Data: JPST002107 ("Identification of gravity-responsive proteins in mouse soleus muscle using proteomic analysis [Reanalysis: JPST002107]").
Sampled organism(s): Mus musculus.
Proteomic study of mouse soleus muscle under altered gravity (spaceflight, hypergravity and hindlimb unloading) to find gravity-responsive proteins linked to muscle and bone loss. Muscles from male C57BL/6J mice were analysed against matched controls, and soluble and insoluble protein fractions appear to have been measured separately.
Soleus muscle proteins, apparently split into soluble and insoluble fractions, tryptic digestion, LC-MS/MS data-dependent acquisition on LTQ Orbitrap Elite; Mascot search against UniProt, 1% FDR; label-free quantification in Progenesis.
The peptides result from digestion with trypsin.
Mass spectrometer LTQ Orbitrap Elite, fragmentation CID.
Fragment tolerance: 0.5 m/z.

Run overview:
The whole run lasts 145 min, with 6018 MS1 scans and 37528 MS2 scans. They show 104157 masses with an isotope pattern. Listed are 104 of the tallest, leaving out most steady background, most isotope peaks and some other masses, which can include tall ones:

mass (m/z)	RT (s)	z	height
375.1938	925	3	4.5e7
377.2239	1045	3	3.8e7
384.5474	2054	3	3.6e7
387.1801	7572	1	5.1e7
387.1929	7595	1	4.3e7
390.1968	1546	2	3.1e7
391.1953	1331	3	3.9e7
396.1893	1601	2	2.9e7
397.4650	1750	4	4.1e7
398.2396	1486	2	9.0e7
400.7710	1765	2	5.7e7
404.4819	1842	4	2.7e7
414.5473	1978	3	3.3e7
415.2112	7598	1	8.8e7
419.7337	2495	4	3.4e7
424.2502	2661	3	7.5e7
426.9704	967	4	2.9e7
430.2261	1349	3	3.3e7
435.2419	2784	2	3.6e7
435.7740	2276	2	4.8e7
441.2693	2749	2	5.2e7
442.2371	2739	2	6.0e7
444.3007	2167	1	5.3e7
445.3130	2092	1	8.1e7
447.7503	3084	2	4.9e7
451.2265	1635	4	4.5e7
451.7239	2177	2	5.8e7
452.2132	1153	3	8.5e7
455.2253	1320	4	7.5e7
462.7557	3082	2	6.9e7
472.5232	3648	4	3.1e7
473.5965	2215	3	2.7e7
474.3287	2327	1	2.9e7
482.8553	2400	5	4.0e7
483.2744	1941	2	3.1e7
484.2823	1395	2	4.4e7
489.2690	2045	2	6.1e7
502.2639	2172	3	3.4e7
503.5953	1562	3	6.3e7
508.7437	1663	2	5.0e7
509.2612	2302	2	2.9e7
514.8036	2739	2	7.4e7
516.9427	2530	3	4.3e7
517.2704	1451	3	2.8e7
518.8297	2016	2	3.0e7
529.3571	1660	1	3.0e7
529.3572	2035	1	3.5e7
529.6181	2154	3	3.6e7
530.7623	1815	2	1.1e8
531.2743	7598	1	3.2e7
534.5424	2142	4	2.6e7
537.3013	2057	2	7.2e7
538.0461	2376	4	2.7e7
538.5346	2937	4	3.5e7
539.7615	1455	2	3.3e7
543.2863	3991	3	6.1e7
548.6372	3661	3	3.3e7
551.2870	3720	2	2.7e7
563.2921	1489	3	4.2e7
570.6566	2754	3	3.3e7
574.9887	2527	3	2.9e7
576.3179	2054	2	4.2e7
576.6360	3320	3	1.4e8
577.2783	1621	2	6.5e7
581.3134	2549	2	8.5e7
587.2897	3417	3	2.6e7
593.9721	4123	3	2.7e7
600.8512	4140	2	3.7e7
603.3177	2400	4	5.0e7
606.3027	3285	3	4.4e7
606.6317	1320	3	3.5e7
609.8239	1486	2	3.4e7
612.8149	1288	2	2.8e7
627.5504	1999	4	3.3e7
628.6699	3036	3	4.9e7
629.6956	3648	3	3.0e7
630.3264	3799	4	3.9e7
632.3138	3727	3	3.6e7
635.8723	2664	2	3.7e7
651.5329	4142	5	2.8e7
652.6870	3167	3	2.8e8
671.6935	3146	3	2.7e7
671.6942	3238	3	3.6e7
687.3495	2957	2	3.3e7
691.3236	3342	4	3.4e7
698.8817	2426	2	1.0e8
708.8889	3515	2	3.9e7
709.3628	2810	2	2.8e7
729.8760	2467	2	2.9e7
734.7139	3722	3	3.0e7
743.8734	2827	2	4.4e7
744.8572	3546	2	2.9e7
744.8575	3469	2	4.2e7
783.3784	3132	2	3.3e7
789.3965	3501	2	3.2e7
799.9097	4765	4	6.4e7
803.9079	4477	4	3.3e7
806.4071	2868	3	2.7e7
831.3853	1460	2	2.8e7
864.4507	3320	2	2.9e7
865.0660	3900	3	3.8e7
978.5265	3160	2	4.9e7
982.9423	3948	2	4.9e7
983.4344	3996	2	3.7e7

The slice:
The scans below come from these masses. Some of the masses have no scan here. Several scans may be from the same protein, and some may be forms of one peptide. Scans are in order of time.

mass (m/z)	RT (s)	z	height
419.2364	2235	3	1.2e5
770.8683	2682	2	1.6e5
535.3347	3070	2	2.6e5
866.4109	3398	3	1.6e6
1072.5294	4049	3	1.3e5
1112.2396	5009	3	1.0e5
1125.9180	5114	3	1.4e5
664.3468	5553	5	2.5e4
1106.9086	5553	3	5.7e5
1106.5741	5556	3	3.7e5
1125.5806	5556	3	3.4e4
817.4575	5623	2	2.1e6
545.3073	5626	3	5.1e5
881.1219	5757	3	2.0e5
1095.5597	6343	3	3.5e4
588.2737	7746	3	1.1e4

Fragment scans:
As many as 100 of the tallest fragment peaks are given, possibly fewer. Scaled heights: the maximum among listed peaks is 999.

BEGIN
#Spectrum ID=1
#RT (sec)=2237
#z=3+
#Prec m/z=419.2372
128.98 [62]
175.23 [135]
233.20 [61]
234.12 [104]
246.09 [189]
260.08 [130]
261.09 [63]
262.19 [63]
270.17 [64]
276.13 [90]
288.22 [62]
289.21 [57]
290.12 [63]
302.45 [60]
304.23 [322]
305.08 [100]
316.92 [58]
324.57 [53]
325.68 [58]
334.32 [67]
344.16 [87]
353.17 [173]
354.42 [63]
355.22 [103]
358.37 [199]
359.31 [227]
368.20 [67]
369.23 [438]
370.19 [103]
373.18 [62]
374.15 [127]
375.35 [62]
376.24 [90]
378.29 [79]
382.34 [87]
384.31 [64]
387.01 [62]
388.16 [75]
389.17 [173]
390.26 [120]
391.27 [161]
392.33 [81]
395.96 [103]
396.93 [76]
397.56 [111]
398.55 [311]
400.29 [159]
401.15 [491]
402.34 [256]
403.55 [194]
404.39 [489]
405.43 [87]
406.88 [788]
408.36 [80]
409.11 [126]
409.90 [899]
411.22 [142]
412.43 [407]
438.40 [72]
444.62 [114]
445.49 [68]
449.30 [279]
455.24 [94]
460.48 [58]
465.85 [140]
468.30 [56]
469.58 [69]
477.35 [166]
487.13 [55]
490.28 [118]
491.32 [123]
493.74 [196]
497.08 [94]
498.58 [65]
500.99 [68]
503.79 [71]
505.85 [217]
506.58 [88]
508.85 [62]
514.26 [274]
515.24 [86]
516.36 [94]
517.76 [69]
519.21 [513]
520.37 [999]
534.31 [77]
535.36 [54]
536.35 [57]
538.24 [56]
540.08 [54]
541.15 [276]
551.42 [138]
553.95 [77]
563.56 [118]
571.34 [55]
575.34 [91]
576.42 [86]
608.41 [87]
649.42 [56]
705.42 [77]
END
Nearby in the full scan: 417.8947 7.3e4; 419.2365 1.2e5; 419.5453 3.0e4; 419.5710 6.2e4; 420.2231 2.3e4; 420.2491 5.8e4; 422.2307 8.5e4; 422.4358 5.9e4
Interpretation: LRPALGEC(+57.02)LAR - 99%
From: Ryanodine receptor 1 (Ryr1, E9PZQ0)
Ion assignments: {"y2": 246.09, "b2": 270.17, "b5++": 276.13, "y6++": 353.17, "y3": 359.31, "b7++": 369.23, "y7++": 409.90, "b8++": 449.30, "y9++": 493.74, "b9++": 505.85, "y4": 519.21, "b10++": 541.15, "b5": 551.42, "b6": 608.41, "y6": 705.42}

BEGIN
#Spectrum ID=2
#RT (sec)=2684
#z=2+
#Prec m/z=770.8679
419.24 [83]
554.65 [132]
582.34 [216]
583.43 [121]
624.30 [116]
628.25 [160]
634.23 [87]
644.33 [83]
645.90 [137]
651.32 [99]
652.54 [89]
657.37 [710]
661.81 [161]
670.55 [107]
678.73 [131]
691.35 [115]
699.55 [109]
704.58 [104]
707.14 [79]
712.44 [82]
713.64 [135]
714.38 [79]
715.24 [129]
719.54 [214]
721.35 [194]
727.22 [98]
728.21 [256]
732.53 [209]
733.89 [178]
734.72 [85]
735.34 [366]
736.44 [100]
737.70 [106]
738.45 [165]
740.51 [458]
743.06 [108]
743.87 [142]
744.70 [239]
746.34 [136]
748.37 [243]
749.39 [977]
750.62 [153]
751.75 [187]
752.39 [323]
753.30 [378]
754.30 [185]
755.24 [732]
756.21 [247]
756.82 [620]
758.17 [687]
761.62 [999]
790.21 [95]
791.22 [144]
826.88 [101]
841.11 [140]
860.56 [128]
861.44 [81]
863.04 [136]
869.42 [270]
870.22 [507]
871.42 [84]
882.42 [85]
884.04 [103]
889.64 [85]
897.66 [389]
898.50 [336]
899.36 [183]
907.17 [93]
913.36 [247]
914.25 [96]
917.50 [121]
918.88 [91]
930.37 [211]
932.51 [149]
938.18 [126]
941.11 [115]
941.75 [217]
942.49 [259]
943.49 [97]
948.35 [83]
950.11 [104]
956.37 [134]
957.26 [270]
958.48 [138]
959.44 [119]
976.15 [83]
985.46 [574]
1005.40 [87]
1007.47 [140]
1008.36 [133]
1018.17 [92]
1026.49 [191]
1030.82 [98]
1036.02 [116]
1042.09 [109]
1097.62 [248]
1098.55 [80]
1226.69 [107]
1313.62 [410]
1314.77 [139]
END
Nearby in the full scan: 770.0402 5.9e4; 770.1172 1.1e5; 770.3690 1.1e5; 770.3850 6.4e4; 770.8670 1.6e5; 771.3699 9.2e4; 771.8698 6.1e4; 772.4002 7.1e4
Interpretation: NISEAEEWYK(+57.02)SK - 65%; or NISEAEEWYKSK(+57.02) - 5%; or something unlisted - 30%
Positional isomers that this scan does not fully resolve.
From: Desmin (Des, P31001), if the peptide is right
Ion assignments (first sequence): {"y3": 419.24, "y4": 582.34, "b6": 644.33, "y10++": 657.37, "parent-H2O++": 761.62, "y6": 897.66, "b8-NH3": 942.49, "b8-NH3 M+1": 943.49, "y7": 1026.49, "y8": 1097.62, "y8 M+1": 1098.55, "y9": 1226.69, "y10": 1313.62, "y10 M+1": 1314.77}

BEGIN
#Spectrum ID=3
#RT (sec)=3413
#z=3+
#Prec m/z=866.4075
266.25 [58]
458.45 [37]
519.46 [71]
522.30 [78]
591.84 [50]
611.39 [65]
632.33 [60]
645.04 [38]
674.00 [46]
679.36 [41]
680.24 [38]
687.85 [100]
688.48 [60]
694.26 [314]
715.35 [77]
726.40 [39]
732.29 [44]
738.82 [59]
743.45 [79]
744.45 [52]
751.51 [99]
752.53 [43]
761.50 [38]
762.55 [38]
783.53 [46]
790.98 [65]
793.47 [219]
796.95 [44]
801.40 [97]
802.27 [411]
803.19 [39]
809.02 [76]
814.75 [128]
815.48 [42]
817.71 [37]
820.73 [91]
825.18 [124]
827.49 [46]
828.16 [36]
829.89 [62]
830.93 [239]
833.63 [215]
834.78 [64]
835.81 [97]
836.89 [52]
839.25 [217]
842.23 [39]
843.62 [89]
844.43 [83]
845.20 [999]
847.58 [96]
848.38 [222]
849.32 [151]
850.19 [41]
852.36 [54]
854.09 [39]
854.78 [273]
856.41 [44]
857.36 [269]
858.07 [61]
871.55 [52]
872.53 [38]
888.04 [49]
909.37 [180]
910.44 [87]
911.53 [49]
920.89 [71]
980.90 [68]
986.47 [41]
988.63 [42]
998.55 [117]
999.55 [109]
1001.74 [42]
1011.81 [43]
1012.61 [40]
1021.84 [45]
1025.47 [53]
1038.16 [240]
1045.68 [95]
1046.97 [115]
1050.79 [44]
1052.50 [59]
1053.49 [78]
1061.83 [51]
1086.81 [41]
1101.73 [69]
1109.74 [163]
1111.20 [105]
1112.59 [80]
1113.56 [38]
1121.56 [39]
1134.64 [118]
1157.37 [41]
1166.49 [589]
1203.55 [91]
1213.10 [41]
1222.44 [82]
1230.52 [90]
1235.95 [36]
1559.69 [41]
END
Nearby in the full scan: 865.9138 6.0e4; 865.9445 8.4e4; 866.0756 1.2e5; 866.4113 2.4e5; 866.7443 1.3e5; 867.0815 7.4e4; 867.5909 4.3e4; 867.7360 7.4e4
Interpretation: HQIQSYTC(+57.02)EIDALKGTNDSLM(+15.99)R picked at isotope +1 - 50%; or HQIQSYTC(+57.02)EIDALKGTN(+0.98)DSLM(+15.99)R - 30%; or something unlisted - 20%
From: Desmin (Des, P31001), if the peptide is right
Ion assignments (first sequence): {"b2": 266.25, "y4": 522.30, "y11++": 611.39, "b11++": 688.48, "y6": 751.51, "y6 M+1": 752.53, "b21-H2O+++": 802.27, "y21+++": 820.73, "b14-H2O++ or b14-NH3++": 835.81, "y7": 852.36, "y8": 909.37, "y8 M+1": 910.44, "b18++": 1038.16, "y18++": 1045.68, "y19++": 1109.74, "y20++": 1166.49, "y21++": 1230.52, "b13": 1559.69}

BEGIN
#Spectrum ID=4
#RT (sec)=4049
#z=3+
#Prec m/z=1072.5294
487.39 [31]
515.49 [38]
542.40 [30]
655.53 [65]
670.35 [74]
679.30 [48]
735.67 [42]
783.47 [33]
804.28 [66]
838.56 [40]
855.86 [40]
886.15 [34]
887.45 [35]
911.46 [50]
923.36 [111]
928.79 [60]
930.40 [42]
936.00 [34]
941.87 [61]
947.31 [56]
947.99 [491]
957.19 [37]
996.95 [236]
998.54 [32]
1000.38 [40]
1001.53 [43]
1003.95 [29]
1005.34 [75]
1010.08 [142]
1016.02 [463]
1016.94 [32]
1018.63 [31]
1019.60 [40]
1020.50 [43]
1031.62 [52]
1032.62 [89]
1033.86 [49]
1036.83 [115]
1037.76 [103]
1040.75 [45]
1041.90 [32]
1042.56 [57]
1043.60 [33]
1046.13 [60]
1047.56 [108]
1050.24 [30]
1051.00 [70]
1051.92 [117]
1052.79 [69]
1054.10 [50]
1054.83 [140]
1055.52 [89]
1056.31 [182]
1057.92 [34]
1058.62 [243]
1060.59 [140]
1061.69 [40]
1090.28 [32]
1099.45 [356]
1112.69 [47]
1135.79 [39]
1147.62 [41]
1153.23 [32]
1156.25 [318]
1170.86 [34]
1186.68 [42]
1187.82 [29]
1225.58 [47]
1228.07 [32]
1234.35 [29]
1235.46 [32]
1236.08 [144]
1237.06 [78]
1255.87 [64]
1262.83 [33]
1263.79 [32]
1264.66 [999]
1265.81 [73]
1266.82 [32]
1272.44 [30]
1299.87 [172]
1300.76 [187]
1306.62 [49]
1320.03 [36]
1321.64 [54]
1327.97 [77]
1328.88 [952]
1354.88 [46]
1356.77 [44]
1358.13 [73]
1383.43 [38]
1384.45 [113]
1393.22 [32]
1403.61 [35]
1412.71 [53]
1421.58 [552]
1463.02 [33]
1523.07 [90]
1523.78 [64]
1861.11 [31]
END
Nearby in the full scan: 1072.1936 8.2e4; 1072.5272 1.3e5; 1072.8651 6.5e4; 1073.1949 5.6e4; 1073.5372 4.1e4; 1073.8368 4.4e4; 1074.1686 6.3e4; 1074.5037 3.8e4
Interpretation: GIGFGQGAGC(+57.02)LSTDTGEHLGLQ(+0.98)FQQSPKPAR - 80%; or something unlisted - 20%
From: Cysteine and glycine-rich protein 3 (Csrp3, P50462), if the peptide is right
Ion assignments: {"y6": 655.53, "y7": 783.47, "b10-H2O": 887.45, "y8": 911.46, "y17++ or y27+++": 947.99, "y29-H2O+++": 1010.08, "y29+++": 1016.02, "b11": 1018.63, "y19++": 1056.31, "y9": 1058.62, "y20++": 1099.45, "b23++": 1153.23, "y21++": 1156.25, "y22++": 1236.08, "y23++": 1264.66, "y24++": 1299.87, "y11": 1300.76, "b14": 1321.64, "y25++": 1328.88, "y27++": 1421.58, "y29++": 1523.07}

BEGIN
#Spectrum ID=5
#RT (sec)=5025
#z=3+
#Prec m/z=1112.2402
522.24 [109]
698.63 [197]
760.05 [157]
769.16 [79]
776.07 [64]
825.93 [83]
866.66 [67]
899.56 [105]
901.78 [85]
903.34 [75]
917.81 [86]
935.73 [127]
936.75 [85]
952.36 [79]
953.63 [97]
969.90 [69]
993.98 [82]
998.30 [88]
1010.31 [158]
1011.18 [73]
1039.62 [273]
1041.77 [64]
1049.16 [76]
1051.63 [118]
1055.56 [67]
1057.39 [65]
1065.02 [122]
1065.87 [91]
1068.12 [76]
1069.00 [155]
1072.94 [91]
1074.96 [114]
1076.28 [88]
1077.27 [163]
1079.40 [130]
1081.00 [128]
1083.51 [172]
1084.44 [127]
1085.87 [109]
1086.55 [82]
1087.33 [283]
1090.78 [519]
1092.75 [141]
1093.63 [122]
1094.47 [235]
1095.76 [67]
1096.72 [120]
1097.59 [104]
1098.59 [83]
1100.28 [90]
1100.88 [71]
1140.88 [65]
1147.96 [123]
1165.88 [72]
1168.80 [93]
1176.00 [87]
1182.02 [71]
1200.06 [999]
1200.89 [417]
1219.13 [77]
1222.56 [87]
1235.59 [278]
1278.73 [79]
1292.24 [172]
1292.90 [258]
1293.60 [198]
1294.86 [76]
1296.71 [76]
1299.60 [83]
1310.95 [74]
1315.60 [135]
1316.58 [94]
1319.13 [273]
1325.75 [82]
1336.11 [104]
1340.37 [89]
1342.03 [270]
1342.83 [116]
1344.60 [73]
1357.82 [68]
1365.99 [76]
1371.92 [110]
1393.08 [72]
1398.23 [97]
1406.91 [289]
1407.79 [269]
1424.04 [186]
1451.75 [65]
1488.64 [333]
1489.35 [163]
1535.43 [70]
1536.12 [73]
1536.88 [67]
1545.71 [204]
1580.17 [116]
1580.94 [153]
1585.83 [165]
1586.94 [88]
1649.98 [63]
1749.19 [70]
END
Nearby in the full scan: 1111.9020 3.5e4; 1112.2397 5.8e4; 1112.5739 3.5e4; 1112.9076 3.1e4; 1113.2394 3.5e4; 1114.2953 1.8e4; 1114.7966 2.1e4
Interpretation: AALSAGKVPPETIDSVIVGNVM(+15.99)QSSSDAAYLAR picked at isotope +1 - 85%; or something unlisted - 15%
From: 3-ketoacyl-CoA thiolase, mitochondrial (Acaa2, Q8BWT1)
Ion assignments: {"y4": 522.24, "b8": 698.63, "b16++": 769.16, "b17++": 825.93, "y17++": 899.56, "y9": 953.63, "b21++": 1010.31, "b22++": 1083.51, "b23++": 1147.96, "y11": 1168.80, "b13": 1235.59, "y12": 1315.60, "y12 M+1": 1316.58, "y25++": 1319.13, "b27++": 1336.11, "b29++": 1406.91, "b30++": 1488.64, "y15": 1585.83, "y15 M+1": 1586.94, "b17": 1649.98, "b18": 1749.19}

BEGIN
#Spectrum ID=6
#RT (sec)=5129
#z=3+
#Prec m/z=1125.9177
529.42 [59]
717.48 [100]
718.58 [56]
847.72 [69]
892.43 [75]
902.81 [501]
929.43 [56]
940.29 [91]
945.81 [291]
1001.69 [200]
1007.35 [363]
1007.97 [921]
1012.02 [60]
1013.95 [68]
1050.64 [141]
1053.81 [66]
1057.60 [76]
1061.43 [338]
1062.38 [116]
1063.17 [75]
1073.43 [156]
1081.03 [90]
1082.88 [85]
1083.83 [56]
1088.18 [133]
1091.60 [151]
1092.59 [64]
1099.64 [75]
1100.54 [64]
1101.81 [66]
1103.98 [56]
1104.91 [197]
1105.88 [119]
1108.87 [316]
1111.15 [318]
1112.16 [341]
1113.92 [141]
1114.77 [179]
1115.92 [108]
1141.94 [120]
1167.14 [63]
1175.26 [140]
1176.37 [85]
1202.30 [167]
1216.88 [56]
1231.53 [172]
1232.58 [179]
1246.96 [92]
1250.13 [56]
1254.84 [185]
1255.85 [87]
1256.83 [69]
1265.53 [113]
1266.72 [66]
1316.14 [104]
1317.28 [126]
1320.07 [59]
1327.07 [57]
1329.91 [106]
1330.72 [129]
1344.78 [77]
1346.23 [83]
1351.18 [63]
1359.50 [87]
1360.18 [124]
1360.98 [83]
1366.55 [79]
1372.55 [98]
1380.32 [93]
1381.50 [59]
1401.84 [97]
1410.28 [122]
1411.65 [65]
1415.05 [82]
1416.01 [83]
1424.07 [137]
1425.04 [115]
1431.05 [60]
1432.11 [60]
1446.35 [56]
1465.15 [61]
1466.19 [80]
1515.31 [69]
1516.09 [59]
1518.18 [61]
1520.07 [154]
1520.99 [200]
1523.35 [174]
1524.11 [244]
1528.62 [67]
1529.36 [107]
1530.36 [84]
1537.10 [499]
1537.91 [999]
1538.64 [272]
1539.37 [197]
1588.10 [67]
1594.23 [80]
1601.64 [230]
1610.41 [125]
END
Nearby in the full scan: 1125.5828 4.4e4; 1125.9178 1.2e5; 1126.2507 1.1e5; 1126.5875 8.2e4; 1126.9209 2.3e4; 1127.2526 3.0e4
Interpretation: LLEGEESRINLPIQTFSALN(+0.98)FRETSPEQR - 35%; or LLEGEESRINLPIQTFSALNFRETSPEQR picked at isotope +1 - 30%; or LLEGEESRINLPIQ(+0.98)TFSALNFRETSPEQR - 10%; or LLEGEESRINLPIQTFSALNFRETSPEQ(+0.98)R - 5%; or something unlisted - 20%
From: Desmin (Des, P31001), if the peptide is right
Ion assignments (first sequence): {"y4": 529.42, "y6": 717.48, "y6 M+1": 718.58, "b15++": 847.72, "y15++": 892.43, "y23+++": 902.81, "y24+++": 945.81, "y26+++": 1007.97, "y27+++": 1050.64, "y18++": 1061.43, "y20++": 1175.26, "y21++": 1231.53, "b11": 1254.84, "b11 M+1": 1255.85, "b22++": 1265.53, "b27++": 1537.10, "b28++": 1601.64}

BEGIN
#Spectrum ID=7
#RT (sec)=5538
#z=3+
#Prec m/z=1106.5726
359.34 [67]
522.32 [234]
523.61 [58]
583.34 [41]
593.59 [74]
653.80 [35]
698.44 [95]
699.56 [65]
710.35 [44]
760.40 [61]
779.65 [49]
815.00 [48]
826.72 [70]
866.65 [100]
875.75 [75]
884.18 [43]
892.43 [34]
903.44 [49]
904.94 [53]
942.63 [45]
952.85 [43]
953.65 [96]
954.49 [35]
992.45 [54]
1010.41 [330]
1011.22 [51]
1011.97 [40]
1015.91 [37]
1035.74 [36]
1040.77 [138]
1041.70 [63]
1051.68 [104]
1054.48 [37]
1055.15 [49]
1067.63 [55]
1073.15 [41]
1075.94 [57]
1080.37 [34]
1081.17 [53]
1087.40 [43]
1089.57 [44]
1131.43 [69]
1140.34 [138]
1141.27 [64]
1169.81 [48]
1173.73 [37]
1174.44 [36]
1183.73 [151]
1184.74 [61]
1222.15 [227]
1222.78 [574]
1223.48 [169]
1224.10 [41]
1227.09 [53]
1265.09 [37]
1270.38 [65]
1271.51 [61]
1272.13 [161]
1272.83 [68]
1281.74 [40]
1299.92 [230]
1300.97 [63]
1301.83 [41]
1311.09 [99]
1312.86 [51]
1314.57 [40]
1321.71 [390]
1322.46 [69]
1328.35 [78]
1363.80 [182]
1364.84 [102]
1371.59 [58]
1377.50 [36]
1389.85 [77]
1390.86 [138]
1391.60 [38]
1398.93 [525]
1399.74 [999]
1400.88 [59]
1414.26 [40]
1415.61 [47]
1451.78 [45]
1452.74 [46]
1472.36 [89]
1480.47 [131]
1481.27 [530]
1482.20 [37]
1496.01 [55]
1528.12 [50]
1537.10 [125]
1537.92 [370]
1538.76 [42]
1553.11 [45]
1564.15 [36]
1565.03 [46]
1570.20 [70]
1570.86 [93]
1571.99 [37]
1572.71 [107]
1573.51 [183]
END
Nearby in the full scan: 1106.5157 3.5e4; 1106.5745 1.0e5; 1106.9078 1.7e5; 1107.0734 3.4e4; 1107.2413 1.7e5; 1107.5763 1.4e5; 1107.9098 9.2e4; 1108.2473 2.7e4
Interpretation: AALSAGKVPPETIDSVIVGNVMQSSSDAAYLAR - 99%
From: 3-ketoacyl-CoA thiolase, mitochondrial (Acaa2, Q8BWT1)
Ion assignments: {"y5": 593.59, "y7": 779.65, "y8": 866.65, "y9": 953.65, "y9 M+1": 954.49, "b21++": 1010.41, "y10": 1040.77, "y10 M+1": 1041.70, "b22++": 1075.94, "b26++": 1270.38, "y12": 1299.92, "y12 M+1": 1300.97, "y25++": 1311.09, "y13": 1398.93, "b30++": 1480.47, "b16": 1537.10, "b32++": 1572.71}

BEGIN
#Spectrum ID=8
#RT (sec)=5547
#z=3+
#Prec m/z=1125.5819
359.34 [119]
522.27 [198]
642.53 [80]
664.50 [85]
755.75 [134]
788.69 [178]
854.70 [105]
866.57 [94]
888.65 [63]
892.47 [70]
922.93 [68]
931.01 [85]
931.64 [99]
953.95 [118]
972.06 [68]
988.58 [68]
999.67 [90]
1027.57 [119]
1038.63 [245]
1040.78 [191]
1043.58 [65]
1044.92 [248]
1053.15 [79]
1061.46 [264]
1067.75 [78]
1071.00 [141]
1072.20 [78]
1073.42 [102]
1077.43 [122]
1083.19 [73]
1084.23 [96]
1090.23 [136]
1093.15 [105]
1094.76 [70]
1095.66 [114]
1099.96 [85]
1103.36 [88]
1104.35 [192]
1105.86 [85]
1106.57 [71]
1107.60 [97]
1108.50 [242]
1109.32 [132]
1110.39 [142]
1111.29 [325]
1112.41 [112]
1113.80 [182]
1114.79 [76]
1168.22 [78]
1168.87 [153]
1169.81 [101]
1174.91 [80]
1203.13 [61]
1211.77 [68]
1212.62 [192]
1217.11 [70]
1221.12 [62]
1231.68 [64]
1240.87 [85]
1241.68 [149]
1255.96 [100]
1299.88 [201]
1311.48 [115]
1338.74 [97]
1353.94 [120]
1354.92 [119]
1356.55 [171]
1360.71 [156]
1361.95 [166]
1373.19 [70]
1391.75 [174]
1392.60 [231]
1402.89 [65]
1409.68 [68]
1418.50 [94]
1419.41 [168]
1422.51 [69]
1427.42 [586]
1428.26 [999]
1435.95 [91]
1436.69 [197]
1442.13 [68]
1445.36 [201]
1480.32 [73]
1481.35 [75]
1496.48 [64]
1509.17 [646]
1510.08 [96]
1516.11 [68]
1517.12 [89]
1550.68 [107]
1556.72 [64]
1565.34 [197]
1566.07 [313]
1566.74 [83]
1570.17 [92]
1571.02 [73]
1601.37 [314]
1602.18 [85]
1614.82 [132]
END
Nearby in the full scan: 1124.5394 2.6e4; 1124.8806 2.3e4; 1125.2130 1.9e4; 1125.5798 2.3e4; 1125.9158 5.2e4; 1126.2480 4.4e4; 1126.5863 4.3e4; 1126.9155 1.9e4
Interpretation: AALSAGK(+57.02)VPPETIDSVIVGNVMQSSSDAAYLAR - 35%; or (+57.02)-AALSAGKVPPETIDSVIVGNVMQSSSDAAYLAR - 20%; or AALSAGKVPPETID(+57.02)SVIVGNVMQSSSDAAYLAR - 10%; or AALSAGKVPPE(+57.02)TIDSVIVGNVMQSSSDAAYLAR - 5%; or something unlisted - 30%
Positional isomers that this scan does not fully resolve.
From: 3-ketoacyl-CoA thiolase, mitochondrial (Acaa2, Q8BWT1), if the peptide is right
Ion assignments (first sequence): {"y3": 359.34, "y6": 664.50, "b8": 755.75, "b16-H2O++": 788.69, "y8": 866.57, "b21++": 1038.63, "y10": 1040.78, "b22++": 1104.35, "b23++": 1168.22, "b24++": 1211.77, "y12": 1299.88, "b27++": 1356.55, "b29-H2O++": 1418.50, "b29++": 1427.42, "y28++": 1481.35, "b30++": 1509.17, "y29++": 1517.12, "b31-H2O++": 1556.72, "y15": 1570.17, "y15 M+1": 1571.02}

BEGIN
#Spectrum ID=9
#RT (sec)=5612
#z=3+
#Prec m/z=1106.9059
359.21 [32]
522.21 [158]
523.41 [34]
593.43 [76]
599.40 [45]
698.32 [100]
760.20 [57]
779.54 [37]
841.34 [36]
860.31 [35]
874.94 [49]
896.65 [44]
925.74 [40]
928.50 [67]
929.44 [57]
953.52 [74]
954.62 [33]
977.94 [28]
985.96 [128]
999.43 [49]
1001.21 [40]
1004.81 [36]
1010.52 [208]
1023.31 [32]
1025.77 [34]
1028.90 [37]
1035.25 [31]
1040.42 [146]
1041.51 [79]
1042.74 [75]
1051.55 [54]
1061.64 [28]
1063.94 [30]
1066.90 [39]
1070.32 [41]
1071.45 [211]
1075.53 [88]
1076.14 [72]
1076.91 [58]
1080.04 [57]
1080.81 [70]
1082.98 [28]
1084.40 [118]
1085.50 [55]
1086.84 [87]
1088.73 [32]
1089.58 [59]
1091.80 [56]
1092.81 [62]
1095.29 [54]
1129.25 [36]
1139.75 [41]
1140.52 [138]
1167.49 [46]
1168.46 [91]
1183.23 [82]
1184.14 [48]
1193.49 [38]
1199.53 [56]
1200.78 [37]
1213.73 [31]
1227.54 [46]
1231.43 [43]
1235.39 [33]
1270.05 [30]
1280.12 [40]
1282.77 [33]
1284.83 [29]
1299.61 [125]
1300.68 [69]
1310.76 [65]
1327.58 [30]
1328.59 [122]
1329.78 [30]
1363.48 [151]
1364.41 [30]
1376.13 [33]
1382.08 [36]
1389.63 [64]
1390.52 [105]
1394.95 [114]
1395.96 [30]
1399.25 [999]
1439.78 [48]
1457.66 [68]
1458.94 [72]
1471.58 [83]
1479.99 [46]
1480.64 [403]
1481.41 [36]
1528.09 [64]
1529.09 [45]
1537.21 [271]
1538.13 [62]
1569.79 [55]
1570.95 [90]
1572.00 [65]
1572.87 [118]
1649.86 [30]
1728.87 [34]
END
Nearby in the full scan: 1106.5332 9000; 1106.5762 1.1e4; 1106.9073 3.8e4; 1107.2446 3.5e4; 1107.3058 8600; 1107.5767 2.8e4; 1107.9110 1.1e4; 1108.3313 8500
Interpretation: AALSAGKVPPETIDSVIVGNVMQSSSDAAYLAR picked at isotope +1 - 75%; or AALSAGKVPPETIDSVIVGN(+0.98)VMQSSSDAAYLAR - 15%
From: 3-ketoacyl-CoA thiolase, mitochondrial (Acaa2, Q8BWT1)
Ion assignments (first sequence): {"y3": 359.21, "y4": 522.21, "y4 M+1": 523.41, "b7": 599.40, "b8": 698.32, "b18++": 874.94, "y9": 953.52, "y9 M+1": 954.62, "b21++": 1010.52, "y10": 1040.42, "y10 M+1": 1041.51, "b22++": 1075.53, "y22-NH3++ or y22-H2O++": 1140.52, "y11": 1168.46, "b24++": 1183.23, "b26++": 1270.05, "y12": 1299.61, "y12 M+1": 1300.68, "y25++": 1310.76, "b27++": 1327.58, "b28++": 1363.48, "b30-H2O++ or b30-NH3++": 1471.58, "b30++": 1480.64, "b31++": 1537.21, "y15": 1569.79, "b17": 1649.86}

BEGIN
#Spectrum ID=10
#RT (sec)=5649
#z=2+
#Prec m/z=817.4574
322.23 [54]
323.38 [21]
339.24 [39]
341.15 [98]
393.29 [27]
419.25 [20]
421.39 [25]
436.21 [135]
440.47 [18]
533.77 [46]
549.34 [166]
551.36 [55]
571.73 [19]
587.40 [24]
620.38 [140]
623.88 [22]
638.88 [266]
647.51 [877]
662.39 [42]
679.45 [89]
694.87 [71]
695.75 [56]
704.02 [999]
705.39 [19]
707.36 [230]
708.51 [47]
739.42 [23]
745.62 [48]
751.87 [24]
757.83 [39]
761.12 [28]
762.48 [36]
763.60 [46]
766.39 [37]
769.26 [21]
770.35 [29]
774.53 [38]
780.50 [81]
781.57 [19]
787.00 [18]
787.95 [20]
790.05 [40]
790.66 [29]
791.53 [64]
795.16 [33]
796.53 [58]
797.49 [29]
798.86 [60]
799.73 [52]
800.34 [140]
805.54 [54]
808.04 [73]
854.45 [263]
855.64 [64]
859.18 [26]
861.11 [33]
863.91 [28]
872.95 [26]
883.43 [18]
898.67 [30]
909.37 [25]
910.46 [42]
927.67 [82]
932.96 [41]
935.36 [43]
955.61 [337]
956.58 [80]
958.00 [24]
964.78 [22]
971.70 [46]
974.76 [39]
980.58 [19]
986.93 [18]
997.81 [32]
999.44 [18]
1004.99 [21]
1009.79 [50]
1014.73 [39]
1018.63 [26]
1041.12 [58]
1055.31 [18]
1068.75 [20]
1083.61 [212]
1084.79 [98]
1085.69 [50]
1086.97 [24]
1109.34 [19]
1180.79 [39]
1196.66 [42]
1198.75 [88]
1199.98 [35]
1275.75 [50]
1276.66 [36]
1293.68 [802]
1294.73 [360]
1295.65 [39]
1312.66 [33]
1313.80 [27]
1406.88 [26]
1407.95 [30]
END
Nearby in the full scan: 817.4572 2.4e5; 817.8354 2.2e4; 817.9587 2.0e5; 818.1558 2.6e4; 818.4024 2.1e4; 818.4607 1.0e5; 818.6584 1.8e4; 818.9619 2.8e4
Interpretation: INLPIQTFSALNFR - 99%
From: Desmin (Des, P31001)
Ion assignments: {"y2": 322.23, "b3": 341.15, "y3": 436.21, "y4": 549.34, "b5": 551.36, "y5": 620.38, "y11++": 647.51, "b6-NH3": 662.39, "b6": 679.45, "y12++": 704.02, "y6": 707.36, "y6 M+1": 708.51, "b7-H2O": 762.48, "b7": 780.50, "b7 M+1": 781.57, "y7": 854.45, "y7 M+1": 855.64, "b8-NH3": 910.46, "b8": 927.67, "y8": 955.61, "y8 M+1": 956.58, "b9": 1014.73, "y9": 1083.61, "y9 M+1": 1084.79, "b11-H2O": 1180.79, "y10": 1196.66, "b11": 1198.75, "y11-H2O": 1275.75, "y11": 1293.68, "y11 M+1": 1294.73, "b12": 1312.66, "b12 M+1": 1313.80, "y12": 1406.88}

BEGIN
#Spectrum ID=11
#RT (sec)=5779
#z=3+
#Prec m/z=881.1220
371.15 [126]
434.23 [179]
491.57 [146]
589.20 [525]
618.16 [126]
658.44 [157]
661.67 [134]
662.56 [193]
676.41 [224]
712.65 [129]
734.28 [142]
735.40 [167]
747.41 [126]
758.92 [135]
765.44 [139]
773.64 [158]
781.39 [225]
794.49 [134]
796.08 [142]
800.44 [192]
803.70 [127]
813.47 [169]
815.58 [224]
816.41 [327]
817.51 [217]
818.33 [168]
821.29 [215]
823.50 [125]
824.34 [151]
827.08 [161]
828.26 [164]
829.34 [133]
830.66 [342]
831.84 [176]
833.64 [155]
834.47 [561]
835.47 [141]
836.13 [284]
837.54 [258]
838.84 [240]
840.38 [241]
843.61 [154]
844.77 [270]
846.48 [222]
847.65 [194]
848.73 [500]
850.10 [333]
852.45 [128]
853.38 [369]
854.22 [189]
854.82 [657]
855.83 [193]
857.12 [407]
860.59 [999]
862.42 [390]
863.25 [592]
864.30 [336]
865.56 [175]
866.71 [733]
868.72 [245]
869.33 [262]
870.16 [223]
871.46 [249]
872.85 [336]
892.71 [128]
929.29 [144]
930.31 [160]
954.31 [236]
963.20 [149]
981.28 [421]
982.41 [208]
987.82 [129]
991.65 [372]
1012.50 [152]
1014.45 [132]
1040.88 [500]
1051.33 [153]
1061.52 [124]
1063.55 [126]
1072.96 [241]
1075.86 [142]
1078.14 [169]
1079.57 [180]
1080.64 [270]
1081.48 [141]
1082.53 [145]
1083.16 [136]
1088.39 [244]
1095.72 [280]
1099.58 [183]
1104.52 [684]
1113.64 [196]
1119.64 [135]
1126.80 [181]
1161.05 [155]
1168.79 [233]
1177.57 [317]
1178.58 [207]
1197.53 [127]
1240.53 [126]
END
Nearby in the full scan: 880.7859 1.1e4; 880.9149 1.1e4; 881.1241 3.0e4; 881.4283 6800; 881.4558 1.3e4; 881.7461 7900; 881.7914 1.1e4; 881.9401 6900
Interpretation: TFGGAPGFSLGSPLSSPVFPRAGFGTK picked at isotope +2 - 15%; or LDQGGAPLAGTNKETTIQGLDGLSER - 10%; or something unlisted - 75%
More than one peptide fits the precursor and some of the fragments.
From: Desmin (Des, P31001), if the peptide is right
Ion assignments (first sequence): {"b5": 434.23, "b13++ or y11++": 589.20, "b8": 735.40, "b18++": 830.66, "y8": 833.64, "y17++": 853.38, "b12-H2O or y10-H2O": 1061.52, "y10 or b12": 1079.57}

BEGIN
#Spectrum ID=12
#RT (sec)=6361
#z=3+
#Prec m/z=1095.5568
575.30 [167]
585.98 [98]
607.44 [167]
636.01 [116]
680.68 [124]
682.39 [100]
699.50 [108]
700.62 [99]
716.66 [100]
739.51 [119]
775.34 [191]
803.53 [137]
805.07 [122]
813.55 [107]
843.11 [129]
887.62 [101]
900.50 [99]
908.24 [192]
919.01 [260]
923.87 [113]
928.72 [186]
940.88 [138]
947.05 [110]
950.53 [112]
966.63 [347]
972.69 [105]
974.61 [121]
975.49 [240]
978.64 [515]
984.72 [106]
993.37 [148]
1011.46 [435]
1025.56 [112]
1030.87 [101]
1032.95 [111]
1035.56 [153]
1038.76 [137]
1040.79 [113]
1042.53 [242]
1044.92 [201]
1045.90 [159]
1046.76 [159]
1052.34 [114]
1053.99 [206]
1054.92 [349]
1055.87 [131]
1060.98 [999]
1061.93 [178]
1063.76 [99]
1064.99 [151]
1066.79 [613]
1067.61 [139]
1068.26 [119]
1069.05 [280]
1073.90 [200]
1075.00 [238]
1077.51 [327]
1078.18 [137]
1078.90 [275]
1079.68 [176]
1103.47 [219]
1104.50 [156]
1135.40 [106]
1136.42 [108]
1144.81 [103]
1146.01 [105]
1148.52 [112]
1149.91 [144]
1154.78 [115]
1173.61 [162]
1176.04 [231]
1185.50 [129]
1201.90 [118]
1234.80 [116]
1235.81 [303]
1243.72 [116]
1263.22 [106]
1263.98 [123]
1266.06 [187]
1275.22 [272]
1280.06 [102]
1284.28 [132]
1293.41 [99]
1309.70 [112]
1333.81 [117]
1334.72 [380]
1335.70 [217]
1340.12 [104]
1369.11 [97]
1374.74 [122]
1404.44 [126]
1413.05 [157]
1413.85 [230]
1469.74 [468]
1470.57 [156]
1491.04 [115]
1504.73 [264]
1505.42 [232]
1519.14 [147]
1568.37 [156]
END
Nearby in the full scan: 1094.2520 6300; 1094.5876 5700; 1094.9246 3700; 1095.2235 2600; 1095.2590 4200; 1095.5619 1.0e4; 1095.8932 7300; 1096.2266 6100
Interpretation: no reliable match

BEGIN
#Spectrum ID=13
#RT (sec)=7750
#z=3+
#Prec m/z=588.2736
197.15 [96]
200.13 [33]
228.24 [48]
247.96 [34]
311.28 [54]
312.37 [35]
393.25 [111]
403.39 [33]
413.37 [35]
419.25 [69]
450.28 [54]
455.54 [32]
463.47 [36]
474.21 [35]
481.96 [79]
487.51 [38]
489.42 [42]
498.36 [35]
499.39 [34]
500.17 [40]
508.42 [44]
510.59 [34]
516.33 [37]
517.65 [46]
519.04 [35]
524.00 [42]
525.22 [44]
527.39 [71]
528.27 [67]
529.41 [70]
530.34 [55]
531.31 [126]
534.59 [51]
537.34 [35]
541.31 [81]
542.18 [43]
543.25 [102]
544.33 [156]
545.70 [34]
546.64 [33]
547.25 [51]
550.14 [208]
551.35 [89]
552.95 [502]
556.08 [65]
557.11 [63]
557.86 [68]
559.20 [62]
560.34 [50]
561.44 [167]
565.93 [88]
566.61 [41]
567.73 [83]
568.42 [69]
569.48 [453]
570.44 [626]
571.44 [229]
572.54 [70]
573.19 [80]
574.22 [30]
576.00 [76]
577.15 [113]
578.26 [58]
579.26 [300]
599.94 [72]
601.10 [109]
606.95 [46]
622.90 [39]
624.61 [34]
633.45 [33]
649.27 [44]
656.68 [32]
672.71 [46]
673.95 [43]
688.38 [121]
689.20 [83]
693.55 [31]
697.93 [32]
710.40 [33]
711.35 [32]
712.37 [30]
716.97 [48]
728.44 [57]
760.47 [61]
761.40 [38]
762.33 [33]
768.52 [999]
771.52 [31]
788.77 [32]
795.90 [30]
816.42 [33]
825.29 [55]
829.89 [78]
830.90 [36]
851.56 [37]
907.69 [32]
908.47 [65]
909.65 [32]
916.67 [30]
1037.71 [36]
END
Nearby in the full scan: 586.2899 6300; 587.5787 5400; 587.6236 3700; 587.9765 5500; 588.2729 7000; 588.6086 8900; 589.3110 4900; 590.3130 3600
Interpretation: not identified

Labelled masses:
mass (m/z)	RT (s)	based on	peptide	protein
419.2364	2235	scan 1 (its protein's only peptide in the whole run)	LRPALGEC(+57.02)LAR	Ryr1 (rests on one peptide)
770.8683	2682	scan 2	NISEAEEWYK(+57.02)SK (uncertain)	Des, if the peptide is right
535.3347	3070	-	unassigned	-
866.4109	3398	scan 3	HQIQSYTC(+57.02)EIDALKGTNDSLM(+15.99)R picked at isotope +1 (uncertain)	Des, if the peptide is right
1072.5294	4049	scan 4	GIGFGQGAGC(+57.02)LSTDTGEHLGLQ(+0.98)FQQSPKPAR (uncertain)	Csrp3, if the peptide is right
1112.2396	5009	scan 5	AALSAGKVPPETIDSVIVGNVM(+15.99)QSSSDAAYLAR picked at isotope +1	Acaa2
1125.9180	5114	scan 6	LLEGEESRINLPIQTFSALN(+0.98)FRETSPEQR (only a guess)	Des, if the peptide is right
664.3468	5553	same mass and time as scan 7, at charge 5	AALSAGKVPPETIDSVIVGNVMQSSSDAAYLAR	Acaa2
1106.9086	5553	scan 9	AALSAGKVPPETIDSVIVGNVMQSSSDAAYLAR picked at isotope +1 (modification uncertain)	Acaa2
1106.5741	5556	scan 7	AALSAGKVPPETIDSVIVGNVMQSSSDAAYLAR	Acaa2
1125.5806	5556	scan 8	AALSAGK(+57.02)VPPETIDSVIVGNVMQSSSDAAYLAR (only a guess)	Acaa2, if the peptide is right
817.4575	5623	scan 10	INLPIQTFSALNFR	Des
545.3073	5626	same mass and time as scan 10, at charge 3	INLPIQTFSALNFR	Des
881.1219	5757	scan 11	TFGGAPGFSLGSPLSSPVFPRAGFGTK picked at isotope +2 (only a guess)	Des, if the peptide is right
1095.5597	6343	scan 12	unassigned	-
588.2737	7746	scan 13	unassigned	-